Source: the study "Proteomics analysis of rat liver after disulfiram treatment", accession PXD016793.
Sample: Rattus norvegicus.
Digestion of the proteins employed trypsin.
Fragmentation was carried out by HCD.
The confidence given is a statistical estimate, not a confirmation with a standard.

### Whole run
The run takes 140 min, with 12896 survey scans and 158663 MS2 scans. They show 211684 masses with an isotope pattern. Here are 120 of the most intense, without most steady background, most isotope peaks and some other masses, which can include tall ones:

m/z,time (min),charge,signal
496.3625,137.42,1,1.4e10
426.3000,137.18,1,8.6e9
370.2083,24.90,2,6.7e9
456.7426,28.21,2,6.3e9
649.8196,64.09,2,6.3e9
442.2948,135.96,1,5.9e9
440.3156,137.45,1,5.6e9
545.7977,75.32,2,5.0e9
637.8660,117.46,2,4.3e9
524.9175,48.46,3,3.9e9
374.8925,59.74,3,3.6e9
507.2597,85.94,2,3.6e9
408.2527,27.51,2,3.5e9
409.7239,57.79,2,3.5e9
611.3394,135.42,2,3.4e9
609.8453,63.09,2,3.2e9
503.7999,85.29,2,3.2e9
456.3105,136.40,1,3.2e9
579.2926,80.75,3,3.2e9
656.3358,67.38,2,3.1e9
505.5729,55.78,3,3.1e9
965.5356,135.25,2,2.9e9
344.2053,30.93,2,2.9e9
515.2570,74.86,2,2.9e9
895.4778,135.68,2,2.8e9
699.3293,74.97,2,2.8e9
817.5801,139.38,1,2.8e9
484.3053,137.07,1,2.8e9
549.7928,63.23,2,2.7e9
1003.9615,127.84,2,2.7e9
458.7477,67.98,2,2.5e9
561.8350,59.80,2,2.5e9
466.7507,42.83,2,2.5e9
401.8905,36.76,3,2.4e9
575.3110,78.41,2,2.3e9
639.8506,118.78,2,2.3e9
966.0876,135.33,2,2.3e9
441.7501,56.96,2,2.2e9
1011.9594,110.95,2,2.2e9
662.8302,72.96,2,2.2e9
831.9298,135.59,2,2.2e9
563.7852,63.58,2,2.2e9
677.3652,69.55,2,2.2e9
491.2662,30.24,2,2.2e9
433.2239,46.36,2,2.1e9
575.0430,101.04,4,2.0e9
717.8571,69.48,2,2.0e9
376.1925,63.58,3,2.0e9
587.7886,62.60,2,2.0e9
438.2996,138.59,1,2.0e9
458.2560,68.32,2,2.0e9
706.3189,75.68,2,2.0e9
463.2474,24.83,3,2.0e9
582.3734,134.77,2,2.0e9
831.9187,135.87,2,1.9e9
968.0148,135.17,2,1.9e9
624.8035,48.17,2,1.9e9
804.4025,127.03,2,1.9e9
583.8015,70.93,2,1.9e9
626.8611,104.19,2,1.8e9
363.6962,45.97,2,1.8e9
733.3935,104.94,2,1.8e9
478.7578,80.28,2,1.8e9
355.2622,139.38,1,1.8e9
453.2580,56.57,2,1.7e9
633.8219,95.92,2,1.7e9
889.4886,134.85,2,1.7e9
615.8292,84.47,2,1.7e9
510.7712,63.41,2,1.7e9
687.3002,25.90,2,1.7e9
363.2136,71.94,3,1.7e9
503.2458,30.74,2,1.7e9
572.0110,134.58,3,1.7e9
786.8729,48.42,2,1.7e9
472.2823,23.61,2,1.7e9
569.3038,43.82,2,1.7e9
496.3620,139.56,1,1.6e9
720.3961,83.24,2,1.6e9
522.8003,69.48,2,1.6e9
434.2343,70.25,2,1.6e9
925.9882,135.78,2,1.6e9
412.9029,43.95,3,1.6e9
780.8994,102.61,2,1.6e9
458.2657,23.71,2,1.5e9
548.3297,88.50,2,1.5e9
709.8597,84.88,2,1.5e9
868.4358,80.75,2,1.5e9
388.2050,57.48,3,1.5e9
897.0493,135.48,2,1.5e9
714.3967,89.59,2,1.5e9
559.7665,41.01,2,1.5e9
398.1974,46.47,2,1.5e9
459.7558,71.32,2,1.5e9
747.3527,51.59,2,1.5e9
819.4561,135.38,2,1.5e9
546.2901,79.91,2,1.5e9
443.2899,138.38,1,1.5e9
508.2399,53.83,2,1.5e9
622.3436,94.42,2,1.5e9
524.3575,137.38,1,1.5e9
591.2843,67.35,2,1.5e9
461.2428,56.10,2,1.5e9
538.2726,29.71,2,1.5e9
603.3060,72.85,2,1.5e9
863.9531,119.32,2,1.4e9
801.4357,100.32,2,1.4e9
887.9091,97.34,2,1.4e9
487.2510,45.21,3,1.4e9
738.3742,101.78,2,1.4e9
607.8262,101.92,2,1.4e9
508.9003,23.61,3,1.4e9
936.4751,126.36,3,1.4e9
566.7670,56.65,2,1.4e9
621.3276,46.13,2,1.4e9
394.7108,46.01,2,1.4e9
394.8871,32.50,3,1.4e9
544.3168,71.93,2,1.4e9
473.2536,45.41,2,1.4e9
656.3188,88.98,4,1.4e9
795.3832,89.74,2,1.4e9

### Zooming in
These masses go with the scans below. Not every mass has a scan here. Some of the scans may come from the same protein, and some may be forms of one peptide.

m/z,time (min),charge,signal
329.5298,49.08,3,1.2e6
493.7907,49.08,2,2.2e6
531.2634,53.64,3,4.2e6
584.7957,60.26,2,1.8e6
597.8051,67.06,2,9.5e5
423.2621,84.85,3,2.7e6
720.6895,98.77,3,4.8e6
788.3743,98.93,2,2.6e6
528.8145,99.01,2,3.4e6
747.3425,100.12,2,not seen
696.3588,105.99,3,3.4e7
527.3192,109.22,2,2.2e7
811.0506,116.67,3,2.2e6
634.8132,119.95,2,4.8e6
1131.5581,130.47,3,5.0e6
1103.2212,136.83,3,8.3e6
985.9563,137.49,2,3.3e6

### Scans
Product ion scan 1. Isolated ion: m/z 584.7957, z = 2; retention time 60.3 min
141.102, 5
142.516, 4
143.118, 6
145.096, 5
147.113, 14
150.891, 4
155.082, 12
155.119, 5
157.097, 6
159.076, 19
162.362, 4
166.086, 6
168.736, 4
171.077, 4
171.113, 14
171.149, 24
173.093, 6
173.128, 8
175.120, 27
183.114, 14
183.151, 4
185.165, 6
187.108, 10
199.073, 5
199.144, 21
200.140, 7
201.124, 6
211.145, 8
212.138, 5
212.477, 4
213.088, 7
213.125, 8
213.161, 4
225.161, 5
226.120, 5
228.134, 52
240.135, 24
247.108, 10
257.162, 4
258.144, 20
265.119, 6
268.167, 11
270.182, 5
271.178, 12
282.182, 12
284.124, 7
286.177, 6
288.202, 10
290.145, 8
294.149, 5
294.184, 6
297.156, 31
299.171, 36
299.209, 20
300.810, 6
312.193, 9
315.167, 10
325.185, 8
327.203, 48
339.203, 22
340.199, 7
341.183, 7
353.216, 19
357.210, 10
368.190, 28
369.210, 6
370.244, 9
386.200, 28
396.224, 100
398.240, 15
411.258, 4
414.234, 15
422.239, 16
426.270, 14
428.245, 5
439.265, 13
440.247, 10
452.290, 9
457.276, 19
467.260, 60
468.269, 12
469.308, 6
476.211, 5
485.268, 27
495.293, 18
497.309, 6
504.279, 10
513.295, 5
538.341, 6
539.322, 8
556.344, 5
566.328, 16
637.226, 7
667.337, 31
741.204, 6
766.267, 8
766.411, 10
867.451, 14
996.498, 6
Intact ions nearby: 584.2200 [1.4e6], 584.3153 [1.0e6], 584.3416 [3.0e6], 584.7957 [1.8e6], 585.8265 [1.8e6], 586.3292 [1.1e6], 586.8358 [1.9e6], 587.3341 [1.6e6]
Hits:
1. ATETVYSEIR, fairly high, 90%
Fragment ions: 667.337 = y5 | 175.120 = y1 | 867.451 = y7 | 271.178 = y2-NH3 | 155.082 = b2-H2O | 288.202 = y2 | 504.279 = y4 | 766.411 = y6 | 284.124 = b3-H2O | 996.498 = y8 | 173.093 = b2 | 145.096 = a2

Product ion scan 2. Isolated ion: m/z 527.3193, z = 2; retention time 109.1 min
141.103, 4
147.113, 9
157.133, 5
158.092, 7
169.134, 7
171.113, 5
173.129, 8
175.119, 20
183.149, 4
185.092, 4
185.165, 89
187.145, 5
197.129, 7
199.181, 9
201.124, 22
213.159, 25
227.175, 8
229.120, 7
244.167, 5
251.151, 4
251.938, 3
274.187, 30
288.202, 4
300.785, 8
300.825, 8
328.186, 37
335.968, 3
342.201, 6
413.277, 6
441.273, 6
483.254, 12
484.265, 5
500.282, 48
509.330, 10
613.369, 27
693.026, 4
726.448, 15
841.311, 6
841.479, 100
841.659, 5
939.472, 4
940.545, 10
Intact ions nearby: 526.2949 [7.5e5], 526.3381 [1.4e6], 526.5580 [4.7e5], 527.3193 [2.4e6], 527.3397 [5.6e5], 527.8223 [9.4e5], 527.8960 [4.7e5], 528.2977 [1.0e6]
Hits:
1. LVDILPEVR, high, 99%
Fragment ions: 841.479 = y7 | 185.165 = a2 | 500.282 = y4 | 328.186 = b3 | 274.187 = y2 | 613.369 = y5 | 213.159 = b2 | 201.124 = int DI-CO | 175.119 = y1 | 726.448 = y6 | 483.254 = y4-NH3 | 940.545 = y8 | 199.181 = int IL-CO | 227.175 = int IL | 158.092 = y1-NH3 | 229.120 = int DI | 441.273 = b4 | 413.277 = a4 | 342.201 = int DIL

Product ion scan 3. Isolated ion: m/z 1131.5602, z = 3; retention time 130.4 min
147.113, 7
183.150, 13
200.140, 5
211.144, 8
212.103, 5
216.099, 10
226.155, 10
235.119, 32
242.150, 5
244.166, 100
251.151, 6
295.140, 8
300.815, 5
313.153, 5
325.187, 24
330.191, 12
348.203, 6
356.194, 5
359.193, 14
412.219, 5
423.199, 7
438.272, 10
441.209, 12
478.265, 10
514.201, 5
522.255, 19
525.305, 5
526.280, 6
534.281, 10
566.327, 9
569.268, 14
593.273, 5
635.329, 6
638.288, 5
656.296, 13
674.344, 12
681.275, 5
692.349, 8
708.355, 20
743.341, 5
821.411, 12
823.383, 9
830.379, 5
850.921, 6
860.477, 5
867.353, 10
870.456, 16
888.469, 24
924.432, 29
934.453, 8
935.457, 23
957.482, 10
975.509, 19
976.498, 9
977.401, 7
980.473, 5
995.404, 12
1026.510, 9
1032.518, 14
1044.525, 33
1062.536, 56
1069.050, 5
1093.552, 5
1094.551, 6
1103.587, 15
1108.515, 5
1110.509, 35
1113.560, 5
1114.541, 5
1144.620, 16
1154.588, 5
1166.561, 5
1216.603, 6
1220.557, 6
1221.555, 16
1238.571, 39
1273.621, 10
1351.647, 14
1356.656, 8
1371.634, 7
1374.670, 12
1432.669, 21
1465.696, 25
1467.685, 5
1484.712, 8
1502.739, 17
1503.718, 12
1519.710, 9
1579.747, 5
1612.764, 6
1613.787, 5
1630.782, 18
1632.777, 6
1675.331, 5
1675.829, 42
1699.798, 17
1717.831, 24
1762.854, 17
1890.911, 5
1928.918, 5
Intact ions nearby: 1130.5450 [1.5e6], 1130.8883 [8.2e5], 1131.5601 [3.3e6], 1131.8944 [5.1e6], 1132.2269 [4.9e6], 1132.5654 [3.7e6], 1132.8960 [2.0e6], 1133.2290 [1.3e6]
Hits:
1. HPLWTGPVSSPGGTQQSPINIQWTDSVYDPK, high, 99%
Fragment ions: 244.166 = y2 | 1062.536 = b10 | 1675.829 = y14 | 1238.571 = y10 | 1110.509 = y9 | 1044.525 = b10-H2O | 235.119 = b2 | 924.432 = y8 | 1465.696 = y12 | 1717.831 = b17 | 888.469 = b8 | 325.187 = int PIN | 708.355 = y6 | 522.255 = y4 | 975.509 = b9 | 1630.782 = b16 | 1502.739 = b15 | 1762.854 = y15 | 1699.798 = b17-H2O | 1221.555 = y10-NH3 | 870.456 = b8-H2O | 1351.647 = y11 | 359.193 = y3 | 569.268 = int PGGTQQ | 183.150 = int PL-CO | 441.209 = int QQSP | 674.344 = b6-H2O | 330.191 = b3-H2O | 1374.670 = b14 | 438.272 = int PINI | 534.281 = b4 | 216.099 = int QS | 226.155 = y2-H2O | 957.482 = b9-H2O | 1273.621 = b13 | 823.383 = y7 | 566.327 = int PINIQ | 1356.656 = b14-H2O | 1484.712 = b15-H2O | 692.349 = b6 | 211.144 = int PL | 147.113 = y1 | 1216.603 = b12 | 635.329 = b5 | 1220.557 = y10-H2O | 348.203 = b3 | 1890.911 = y16 | 212.103 = int PGG | 242.150 = int IQ | 1613.787 = b16-NH3 | 860.477 = a8 | 412.219 = int SPIN | 356.194 = int NIQ | 1069.050 = b21-H2O^2+

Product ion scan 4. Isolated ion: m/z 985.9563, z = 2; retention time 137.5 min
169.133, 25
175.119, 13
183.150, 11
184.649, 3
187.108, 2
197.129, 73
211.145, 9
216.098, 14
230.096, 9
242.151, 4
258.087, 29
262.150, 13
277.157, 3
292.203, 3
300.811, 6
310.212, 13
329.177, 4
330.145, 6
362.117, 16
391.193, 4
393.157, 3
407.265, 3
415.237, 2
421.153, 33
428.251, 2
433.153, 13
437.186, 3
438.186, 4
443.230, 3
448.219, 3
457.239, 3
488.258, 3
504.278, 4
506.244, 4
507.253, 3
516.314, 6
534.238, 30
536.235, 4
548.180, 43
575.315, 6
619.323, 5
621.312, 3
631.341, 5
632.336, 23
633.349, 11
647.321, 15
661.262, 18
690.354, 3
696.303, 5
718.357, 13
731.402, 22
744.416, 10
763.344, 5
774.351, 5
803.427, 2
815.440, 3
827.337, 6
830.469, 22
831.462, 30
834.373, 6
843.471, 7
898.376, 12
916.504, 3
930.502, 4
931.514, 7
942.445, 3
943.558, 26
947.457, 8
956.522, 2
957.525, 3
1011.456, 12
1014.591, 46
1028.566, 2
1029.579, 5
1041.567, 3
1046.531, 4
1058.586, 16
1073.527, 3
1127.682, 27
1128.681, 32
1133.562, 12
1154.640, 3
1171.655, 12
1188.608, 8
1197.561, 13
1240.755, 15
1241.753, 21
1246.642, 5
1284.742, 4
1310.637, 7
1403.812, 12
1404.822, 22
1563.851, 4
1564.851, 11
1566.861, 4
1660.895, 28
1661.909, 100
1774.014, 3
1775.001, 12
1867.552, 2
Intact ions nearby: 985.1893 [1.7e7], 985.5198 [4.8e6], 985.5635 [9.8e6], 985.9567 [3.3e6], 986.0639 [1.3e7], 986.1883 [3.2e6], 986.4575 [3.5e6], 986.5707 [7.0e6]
Hits:
1. C[Pyro-carbamidomethyl]FAADIISVLAMTM[Oxidation]SGER, medium, 70%
Fragment ions: 548.180 = b5 | 661.262 = b6 | 362.117 = b3 | 433.153 = b4 | 1197.561 = y11 | 175.119 = y1 | 1133.562 = y11-CH4SO | 898.376 = y8 | 1011.456 = y9 | 947.457 = y9-CH4SO | 1310.637 = y12 | 834.373 = y8-CH4SO | 827.337 = y7 | 774.351 = b7 | 696.303 = y6 | 763.344 = y7-CH4SO | 1246.642 = y12-CH4SO | 1046.531 = y10-CH4SO | 942.445 = b9-H2O | 448.219 = y4 | 1073.527 = b10

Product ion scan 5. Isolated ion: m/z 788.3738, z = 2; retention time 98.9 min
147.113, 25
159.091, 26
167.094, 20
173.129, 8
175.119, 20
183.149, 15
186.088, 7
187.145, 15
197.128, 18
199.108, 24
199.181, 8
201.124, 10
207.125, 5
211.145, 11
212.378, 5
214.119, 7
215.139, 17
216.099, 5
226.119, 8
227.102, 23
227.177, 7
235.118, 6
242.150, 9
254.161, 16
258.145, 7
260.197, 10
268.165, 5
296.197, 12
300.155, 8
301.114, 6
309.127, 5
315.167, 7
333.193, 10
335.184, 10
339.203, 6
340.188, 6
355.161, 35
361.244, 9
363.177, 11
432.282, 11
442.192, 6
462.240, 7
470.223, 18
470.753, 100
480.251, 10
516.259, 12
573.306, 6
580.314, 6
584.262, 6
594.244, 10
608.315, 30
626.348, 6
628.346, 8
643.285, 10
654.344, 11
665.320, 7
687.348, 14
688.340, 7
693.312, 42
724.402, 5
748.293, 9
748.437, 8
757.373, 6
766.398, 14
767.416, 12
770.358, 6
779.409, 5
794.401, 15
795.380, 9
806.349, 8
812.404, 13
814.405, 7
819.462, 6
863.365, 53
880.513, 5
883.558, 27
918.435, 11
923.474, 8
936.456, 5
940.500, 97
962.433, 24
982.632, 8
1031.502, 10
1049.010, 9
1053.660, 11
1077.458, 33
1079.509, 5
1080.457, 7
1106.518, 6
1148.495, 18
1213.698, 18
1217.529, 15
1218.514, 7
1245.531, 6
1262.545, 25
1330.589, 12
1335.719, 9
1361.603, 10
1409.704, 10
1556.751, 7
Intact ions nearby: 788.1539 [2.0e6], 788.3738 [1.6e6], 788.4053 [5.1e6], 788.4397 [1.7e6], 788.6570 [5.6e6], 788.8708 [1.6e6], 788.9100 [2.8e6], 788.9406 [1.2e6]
Hits:
1. LTVNADVGYYSW[Dioxidation]R, fairly high, 85%
Fragment ions: 863.365 = y6 | 1077.458 = y8 | 159.091 = W immonium | 1262.545 = y10 | 962.433 = y7 | 175.119 = y1 | 1148.495 = y9 | 197.128 = b2-H2O | 215.139 = b2 | 187.145 = a2 | 296.197 = b3-H2O | 643.285 = y4 | 1361.603 = y11 | 806.349 = y5 | 315.167 = int TVN | 301.114 = int NAD | 1245.531 = y10-NH3 | 1079.509 = b10-NH3

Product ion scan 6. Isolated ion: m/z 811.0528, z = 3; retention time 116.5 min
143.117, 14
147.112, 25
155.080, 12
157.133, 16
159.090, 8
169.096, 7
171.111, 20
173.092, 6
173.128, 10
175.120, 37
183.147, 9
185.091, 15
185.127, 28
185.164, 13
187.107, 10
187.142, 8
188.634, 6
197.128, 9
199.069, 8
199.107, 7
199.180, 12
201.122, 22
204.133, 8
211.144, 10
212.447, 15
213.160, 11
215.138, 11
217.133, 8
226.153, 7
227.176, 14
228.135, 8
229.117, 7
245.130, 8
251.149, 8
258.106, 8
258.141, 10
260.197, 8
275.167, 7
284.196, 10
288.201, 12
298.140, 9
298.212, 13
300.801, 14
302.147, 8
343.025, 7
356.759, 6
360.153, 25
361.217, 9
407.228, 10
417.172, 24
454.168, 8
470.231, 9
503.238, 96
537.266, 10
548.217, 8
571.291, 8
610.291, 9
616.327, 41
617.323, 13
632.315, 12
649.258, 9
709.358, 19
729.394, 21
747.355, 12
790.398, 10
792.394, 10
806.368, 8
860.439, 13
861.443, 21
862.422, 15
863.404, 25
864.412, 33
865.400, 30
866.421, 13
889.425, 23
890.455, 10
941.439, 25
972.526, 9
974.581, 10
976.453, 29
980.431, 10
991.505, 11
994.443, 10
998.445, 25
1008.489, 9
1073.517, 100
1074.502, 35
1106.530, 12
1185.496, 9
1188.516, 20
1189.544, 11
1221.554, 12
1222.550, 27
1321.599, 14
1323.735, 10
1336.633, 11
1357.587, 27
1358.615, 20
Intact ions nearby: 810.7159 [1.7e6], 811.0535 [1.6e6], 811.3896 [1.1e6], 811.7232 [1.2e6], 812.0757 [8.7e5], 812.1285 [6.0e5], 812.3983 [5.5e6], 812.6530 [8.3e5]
Hits:
1. HKDTQVTMGPFDPSC[Carbamidomethyl]LLPAC[Carbamidomethyl]R as its M+1 isotope, high, 99%
Fragment ions: 1073.517 = y9 | 503.238 = y4 | 616.327 = y5 | 175.120 = y1 | 1074.502 = y19-NH3^2+ | 976.453 = y8 | 1357.587 = b12 | 941.439 = b8 | 360.153 = int PFD | 417.172 = int GPFD | 889.425 = y7 | 729.394 = y6 | 709.358 = b6 | 792.394 = b7-H2O | 537.266 = y9^2+ | 610.291 = b5 | 302.147 = int GPF | 571.291 = int PSC[Carbamidomethyl]LL

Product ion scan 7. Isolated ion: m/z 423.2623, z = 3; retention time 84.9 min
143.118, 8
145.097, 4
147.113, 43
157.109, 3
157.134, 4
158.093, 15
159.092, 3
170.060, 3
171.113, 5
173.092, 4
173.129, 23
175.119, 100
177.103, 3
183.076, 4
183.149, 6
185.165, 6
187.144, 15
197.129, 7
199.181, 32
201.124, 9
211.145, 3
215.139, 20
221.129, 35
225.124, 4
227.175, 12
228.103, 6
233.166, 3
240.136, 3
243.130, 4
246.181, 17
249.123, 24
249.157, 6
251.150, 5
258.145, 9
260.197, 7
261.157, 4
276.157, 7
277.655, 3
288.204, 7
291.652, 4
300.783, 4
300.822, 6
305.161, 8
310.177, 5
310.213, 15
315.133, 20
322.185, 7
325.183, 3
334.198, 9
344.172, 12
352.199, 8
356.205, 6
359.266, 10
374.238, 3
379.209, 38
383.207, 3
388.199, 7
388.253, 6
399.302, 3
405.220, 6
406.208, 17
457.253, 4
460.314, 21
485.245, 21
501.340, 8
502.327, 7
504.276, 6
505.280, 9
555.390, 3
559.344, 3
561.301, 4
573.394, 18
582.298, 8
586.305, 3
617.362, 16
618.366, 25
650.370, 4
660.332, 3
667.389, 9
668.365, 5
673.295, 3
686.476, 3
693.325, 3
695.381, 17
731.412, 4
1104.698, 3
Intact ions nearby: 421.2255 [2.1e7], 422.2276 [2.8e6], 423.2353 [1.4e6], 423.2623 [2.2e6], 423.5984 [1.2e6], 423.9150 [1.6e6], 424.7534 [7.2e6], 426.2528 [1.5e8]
Hits:
1. AQREPLLTLVK, high, 99%
Fragment ions: 147.113 = y1 | 485.245 = b4 | 460.314 = y4 | 573.394 = y5 | 246.181 = y2 | 695.381 = b6 | 359.266 = y3 | 667.389 = a6 | 582.298 = b5 | 356.205 = b3 | 183.076 = b2-NH3 | 457.253 = a4 | 291.652 = b5^2+ | 243.130 = b4^2+ | 686.476 = y6 | 555.390 = y5-H2O

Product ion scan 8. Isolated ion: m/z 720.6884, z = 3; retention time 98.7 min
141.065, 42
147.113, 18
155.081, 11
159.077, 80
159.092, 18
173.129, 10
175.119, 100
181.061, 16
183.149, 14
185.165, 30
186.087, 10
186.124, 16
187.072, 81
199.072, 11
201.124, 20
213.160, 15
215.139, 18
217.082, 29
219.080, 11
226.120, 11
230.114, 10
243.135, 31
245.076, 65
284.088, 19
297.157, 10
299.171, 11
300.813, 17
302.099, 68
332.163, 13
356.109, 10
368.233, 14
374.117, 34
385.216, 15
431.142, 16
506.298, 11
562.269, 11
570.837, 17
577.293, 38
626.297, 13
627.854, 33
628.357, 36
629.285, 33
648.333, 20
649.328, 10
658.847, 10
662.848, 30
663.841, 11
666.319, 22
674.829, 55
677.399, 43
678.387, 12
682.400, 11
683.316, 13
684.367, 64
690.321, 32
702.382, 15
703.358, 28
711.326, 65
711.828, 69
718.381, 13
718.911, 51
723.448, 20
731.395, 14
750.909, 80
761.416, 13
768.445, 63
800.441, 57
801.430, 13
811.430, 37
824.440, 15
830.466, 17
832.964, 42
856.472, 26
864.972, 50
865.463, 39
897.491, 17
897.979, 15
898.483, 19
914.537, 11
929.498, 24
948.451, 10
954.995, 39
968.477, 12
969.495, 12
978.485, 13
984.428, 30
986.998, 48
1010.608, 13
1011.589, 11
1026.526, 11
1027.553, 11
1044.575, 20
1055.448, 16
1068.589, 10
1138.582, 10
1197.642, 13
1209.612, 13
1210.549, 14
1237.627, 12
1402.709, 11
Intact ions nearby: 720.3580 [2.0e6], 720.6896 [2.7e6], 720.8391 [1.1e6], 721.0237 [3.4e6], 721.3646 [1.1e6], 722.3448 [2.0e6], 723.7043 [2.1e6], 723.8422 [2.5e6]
Hits:
1. GEDEEVM[Oxidation]VNNFRPLQPLR as its M+1 isotope, high, 99%
Fragment ions: 175.119 = y1 | 187.072 = b2 | 750.909 = y12^2+ | 159.077 = a2 | 302.099 = b3 | 768.445 = y13-CH4SO^2+ | 800.441 = y13^2+ | 718.911 = y12-CH4SO^2+ | 864.972 = y14^2+ | 986.998 = y16^2+ | 677.399 = y11^2+ | 832.964 = y14-CH4SO^2+ | 954.995 = y16-CH4SO^2+ | 628.357 = y10^2+ iso1 | 374.117 = int EDE | 627.854 = y10^2+ | 929.498 = y15^2+ | 723.448 = y6 | 284.088 = b3-H2O | 570.837 = y9^2+ | 897.491 = y15-CH4SO^2+ | 431.142 = b4 | 368.233 = y3-NH3 | 978.485 = y16-NH3^2+ | 356.109 = int EDE-H2O

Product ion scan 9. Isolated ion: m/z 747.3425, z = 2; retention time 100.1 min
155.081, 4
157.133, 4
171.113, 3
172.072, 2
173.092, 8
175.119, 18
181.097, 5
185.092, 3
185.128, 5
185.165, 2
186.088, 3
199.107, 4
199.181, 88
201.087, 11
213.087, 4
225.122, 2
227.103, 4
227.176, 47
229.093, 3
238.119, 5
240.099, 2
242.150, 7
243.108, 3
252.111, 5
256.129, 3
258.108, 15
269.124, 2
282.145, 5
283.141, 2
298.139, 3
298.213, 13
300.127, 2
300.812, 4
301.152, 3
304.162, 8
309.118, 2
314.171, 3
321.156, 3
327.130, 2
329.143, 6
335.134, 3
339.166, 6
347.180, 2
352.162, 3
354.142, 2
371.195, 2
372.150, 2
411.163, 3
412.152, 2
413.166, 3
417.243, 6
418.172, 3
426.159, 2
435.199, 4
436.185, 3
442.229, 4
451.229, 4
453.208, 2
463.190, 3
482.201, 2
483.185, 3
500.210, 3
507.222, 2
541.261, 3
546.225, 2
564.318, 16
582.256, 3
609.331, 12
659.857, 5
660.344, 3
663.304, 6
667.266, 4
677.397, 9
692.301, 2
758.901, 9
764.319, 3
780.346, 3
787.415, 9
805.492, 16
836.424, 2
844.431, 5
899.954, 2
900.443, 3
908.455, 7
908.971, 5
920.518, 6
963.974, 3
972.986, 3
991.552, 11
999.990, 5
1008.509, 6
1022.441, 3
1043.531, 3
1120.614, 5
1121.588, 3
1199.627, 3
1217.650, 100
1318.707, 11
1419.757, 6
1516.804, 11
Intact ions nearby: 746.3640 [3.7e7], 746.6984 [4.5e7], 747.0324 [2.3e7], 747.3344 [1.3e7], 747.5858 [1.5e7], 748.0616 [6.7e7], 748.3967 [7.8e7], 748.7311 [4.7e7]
Hits: unassigned
Some peaks fit a peptide that may have been co-isolated: IIAEGANGPTTPEADKIFLER (3+, m/z 748.06): 175.119 = y1 | 227.176 = b2 | 298.213 = b3 | 304.162 = y2 | 417.243 = y3 | 564.318 = y4 | 677.397 = y5 | 805.492 = y6 | 920.518 = y7 | 991.552 = y8 | 1217.650 = y10 | 1318.707 = y11 | 1419.757 = y12 | 1516.804 = y13

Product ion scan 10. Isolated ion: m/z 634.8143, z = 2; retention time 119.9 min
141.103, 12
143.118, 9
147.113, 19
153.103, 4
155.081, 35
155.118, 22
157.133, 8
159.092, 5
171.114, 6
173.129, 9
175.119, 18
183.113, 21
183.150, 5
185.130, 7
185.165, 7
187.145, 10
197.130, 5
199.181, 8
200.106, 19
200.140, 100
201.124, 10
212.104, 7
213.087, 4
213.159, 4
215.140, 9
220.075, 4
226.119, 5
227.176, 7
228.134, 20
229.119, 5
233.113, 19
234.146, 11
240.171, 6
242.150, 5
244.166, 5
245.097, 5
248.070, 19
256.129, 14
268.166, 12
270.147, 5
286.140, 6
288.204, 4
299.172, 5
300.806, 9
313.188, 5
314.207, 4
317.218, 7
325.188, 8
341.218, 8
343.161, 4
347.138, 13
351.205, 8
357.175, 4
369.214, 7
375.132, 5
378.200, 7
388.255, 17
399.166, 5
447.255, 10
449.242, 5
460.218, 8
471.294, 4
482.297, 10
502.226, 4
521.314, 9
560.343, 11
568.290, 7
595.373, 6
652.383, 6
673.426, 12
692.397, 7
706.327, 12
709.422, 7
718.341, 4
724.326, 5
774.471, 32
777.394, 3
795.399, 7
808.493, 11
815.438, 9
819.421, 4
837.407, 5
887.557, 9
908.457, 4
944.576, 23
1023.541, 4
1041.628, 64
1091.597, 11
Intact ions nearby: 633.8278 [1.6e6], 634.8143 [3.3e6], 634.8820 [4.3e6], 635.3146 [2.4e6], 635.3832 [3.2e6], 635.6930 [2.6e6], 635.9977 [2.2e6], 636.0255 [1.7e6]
Hits:
1. SC[Carbamidomethyl]VITYLAQVD, fairly high, 85%
Fragment ions: 233.113 = y2 | 248.070 = b2 | 347.138 = b3 | 706.327 = b6-H2O | 460.218 = b4 | 724.326 = b6 | 837.407 = b7 | 819.421 = b7-H2O | 908.457 = b8 | 343.161 = y3-H2O | 220.075 = a2

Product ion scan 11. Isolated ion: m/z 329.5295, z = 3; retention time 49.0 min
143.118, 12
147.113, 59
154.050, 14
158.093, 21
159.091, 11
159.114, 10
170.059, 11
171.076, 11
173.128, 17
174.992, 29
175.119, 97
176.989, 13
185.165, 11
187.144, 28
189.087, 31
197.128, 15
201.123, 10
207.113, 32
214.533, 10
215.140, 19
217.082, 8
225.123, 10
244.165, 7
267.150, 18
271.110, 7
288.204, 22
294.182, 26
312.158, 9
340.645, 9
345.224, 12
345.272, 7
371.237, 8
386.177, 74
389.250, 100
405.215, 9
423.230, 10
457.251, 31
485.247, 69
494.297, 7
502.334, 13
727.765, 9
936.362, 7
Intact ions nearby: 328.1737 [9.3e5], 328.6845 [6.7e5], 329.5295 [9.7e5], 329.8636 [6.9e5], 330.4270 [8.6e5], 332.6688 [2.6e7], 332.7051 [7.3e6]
Hits:
1. NRDVITLR, high, 99%
Fragment ions: 389.250 = y3 | 175.119 = y1 | 386.177 = b3 | 485.247 = b4 | 457.251 = a4 | 187.144 = int IT-CO | 288.204 = y2 | 158.093 = y1-NH3 | 215.140 = int IT | 197.128 = int IT-H2O | 502.334 = y4 | 371.237 = y3-H2O

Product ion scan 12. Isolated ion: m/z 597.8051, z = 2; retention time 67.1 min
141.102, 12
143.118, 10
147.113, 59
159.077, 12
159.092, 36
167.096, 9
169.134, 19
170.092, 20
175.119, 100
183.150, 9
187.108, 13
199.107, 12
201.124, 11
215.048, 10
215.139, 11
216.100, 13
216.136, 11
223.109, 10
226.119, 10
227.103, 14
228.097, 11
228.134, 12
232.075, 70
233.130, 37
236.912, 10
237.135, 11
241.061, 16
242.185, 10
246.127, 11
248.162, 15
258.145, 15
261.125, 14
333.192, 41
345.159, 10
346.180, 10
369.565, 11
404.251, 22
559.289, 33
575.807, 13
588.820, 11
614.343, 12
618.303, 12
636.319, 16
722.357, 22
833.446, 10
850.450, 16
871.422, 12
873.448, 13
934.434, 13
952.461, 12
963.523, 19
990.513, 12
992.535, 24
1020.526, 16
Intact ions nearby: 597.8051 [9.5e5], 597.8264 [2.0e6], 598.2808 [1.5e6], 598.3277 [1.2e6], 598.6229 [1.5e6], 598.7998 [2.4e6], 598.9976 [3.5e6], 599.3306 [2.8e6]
Hits:
1. AC[Carbamidomethyl]IKYPEWK, high, 99%
Fragment ions: 232.075 = b2 | 147.113 = y1 | 333.192 = y2 | 159.092 = W immonium | 559.289 = y4 | 722.357 = y5 | 963.523 = y7 | 636.319 = b5 | 850.450 = y6 | 618.303 = b5-H2O | 237.135 = b4^2+ | 345.159 = b3

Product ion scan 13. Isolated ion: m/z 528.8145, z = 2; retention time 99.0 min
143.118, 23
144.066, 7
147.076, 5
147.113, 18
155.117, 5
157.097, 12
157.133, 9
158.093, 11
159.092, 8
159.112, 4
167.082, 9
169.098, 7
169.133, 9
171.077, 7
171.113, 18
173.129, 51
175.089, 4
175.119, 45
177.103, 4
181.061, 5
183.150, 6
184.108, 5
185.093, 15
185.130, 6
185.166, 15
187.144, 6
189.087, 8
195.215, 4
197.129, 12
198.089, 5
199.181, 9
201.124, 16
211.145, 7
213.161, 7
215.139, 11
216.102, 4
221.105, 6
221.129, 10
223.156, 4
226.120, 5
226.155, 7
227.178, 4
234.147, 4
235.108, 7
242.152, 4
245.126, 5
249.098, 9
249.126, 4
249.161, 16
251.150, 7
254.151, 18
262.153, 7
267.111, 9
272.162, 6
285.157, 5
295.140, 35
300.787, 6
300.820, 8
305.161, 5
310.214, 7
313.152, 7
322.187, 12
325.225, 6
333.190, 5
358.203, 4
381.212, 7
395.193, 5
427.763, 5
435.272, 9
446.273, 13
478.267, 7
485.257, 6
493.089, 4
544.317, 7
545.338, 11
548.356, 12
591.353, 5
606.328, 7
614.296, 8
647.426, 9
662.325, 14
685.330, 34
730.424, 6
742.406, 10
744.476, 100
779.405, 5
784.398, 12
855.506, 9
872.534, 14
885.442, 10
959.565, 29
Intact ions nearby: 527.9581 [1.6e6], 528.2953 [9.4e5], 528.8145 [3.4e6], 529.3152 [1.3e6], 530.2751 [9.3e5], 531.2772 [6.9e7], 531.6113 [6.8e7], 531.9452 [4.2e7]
Hits:
1. PSQPVLLFR, high, 99%
Fragment ions: 744.476 = y6 | 175.119 = y1 | 295.140 = b3-H2O | 959.565 = y8 | 185.093 = b2 | 872.534 = y7 | 548.356 = y4 | 157.097 = a2 | 322.187 = y2 | 158.093 = y1-NH3 | 435.272 = y3 | 647.426 = y5 | 167.082 = b2-H2O | 855.506 = y7-NH3 | 313.152 = b3 | 310.214 = int PVL | 285.157 = a3 | 305.161 = y2-NH3

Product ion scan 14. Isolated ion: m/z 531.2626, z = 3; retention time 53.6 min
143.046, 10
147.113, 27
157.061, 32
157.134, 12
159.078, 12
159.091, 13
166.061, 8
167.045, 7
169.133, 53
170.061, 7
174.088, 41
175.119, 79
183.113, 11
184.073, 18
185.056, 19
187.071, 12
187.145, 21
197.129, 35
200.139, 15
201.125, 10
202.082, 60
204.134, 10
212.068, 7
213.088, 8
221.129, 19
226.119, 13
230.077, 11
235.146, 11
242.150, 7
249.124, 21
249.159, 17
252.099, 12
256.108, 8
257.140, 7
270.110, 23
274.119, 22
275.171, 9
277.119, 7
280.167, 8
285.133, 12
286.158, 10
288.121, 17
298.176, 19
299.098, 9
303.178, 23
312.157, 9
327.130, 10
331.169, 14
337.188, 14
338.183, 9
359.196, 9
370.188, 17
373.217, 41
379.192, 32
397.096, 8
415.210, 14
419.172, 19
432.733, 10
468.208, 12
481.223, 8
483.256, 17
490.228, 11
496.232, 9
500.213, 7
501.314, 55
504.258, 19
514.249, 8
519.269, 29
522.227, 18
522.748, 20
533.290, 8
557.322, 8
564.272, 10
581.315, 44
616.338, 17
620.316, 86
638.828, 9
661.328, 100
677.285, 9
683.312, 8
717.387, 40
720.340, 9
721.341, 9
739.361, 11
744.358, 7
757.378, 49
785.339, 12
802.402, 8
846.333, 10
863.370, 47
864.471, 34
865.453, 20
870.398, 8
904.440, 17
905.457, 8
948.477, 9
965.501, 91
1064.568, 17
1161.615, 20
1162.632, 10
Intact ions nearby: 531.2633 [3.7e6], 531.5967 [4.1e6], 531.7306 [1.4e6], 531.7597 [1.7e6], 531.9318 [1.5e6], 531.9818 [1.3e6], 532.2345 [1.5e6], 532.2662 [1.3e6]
Hits:
1. NSNDPVTFTDKPTR, high, 99%
Fragment ions: 965.501 = y8 | 175.119 = y1 | 202.082 = b2 | 501.314 = y4 | 581.315 = y10^2+ | 174.088 = a2 | 373.217 = y3 | 717.387 = y6 | 1161.615 = y10 | 185.056 = b2-NH3 | 298.176 = int PVT | 184.073 = b2-H2O | 616.338 = y5 | 1064.568 = y9 | 483.256 = y8^2+ | 739.361 = y13^2+ | 327.130 = int NDP | 432.733 = y7^2+ | 638.828 = y11^2+ | 299.098 = b3-NH3 | 948.477 = y8-NH3 | 359.196 = y6^2+ | 280.167 = int PVT-H2O

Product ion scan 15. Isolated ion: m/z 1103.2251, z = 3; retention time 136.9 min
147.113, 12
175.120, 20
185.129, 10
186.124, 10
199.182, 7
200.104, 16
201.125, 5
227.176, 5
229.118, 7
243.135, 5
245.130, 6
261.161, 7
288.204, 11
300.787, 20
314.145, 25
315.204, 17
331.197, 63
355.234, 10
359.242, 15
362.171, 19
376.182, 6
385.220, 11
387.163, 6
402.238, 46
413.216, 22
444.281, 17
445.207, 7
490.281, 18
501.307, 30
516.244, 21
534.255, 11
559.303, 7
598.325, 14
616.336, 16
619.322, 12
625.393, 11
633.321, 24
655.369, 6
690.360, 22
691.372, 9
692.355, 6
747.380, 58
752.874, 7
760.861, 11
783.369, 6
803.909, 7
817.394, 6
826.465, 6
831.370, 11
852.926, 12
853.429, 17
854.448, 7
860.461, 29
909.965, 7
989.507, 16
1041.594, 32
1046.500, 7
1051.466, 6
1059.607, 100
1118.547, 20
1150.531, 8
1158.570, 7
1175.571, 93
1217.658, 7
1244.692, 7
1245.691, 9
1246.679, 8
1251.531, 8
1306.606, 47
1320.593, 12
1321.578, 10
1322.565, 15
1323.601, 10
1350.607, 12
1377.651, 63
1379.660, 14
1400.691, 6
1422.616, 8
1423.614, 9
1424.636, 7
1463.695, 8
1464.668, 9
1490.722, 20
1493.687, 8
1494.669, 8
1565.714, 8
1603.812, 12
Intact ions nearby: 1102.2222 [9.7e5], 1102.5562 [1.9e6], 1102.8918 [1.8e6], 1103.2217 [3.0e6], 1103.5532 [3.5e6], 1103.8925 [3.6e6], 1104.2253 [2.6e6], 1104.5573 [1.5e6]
Hits:
1. EAPADM[Oxidation]GAHQGVAVLGIALIAMGEEIGAEMALR, high, 99%
Fragment ions: 1175.571 = y11 | 1377.651 = y13 | 747.380 = y7 | 1306.606 = y12 | 860.461 = y8 | 690.360 = y6 | 1118.547 = y10 | 175.120 = y1 | 1490.722 = y14 | 490.281 = y4 | 853.429 = b18^2+ iso1 | 989.507 = y9 | 359.242 = y3 | 1350.607 = b14 | 852.926 = b18^2+ | 619.322 = y5 | 1603.812 = y15 | 760.861 = b16^2+ | 288.204 = y2 | 355.234 = int LGIA | 1463.695 = b15 | 1251.531 = b13 | 1400.691 = b29-H2O^2+ | 817.394 = b17^2+

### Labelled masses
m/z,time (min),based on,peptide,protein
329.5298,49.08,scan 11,NRDVITLR,Stard10
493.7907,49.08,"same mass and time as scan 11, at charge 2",NRDVITLR,Stard10
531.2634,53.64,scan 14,NSNDPVTFTDKPTR,Pecam
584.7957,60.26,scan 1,ATETVYSEIR,Pecam
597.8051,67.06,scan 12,AC[Carbamidomethyl]IKYPEWK,Stard10
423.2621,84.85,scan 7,AQREPLLTLVK,Psmd2
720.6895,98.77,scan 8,GEDEEVM[Oxidation]VNNFRPLQPLR as its M+1 isotope,Ca5a
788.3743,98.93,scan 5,LTVNADVGYYSW[Dioxidation]R,Stard10
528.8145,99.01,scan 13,PSQPVLLFR,Itpa
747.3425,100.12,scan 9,unassigned,-
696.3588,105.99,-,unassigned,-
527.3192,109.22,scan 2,LVDILPEVR,Ca5a
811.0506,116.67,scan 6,HKDTQVTMGPFDPSC[Carbamidomethyl]LLPAC[Carbamidomethyl]R as its M+1 isotope,Ca5a
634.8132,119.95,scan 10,SC[Carbamidomethyl]VITYLAQVD,Stard10
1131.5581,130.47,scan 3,HPLWTGPVSSPGGTQQSPINIQWTDSVYDPK,Ca5a
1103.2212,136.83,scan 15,EAPADM[Oxidation]GAHQGVAVLGIALIAMGEEIGAEMALR,Psmd2
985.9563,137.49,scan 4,C[Pyro-carbamidomethyl]FAADIISVLAMTM[Oxidation]SGER (uncertain),"Psmd2, if the peptide is right"

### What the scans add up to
- Scans 1 and 14: 2 peptides of Platelet endothelial cell adhesion molecule (Pecam, A6HK52). These scans cover residues 213-226 and 463-472 of its 500 residues.
- Scans 2, 3, 6 and 8: 4 peptides of Carbonic anhydrase 5A, mitochondrial (Ca5a, P43165). These scans cover residues 48-78, 195-224 and 270-287 of its 304 residues.
- Scans 5, 10, 11 and 12: 4 peptides of StAR-related lipid transfer domain containing 10 (Stard10, Q5BJN1). These scans cover residues 183-195, 202-209, 255-265 and 293-301 of its 365 residues.
- Scans 7 and 15: 2 peptides of 26S proteasome non-ATPase regulatory subunit 2 (Psmd2, Q4FZT9). These scans cover residues 179-189 and 641-673 of its 908 residues. Scan 4 may belong here too.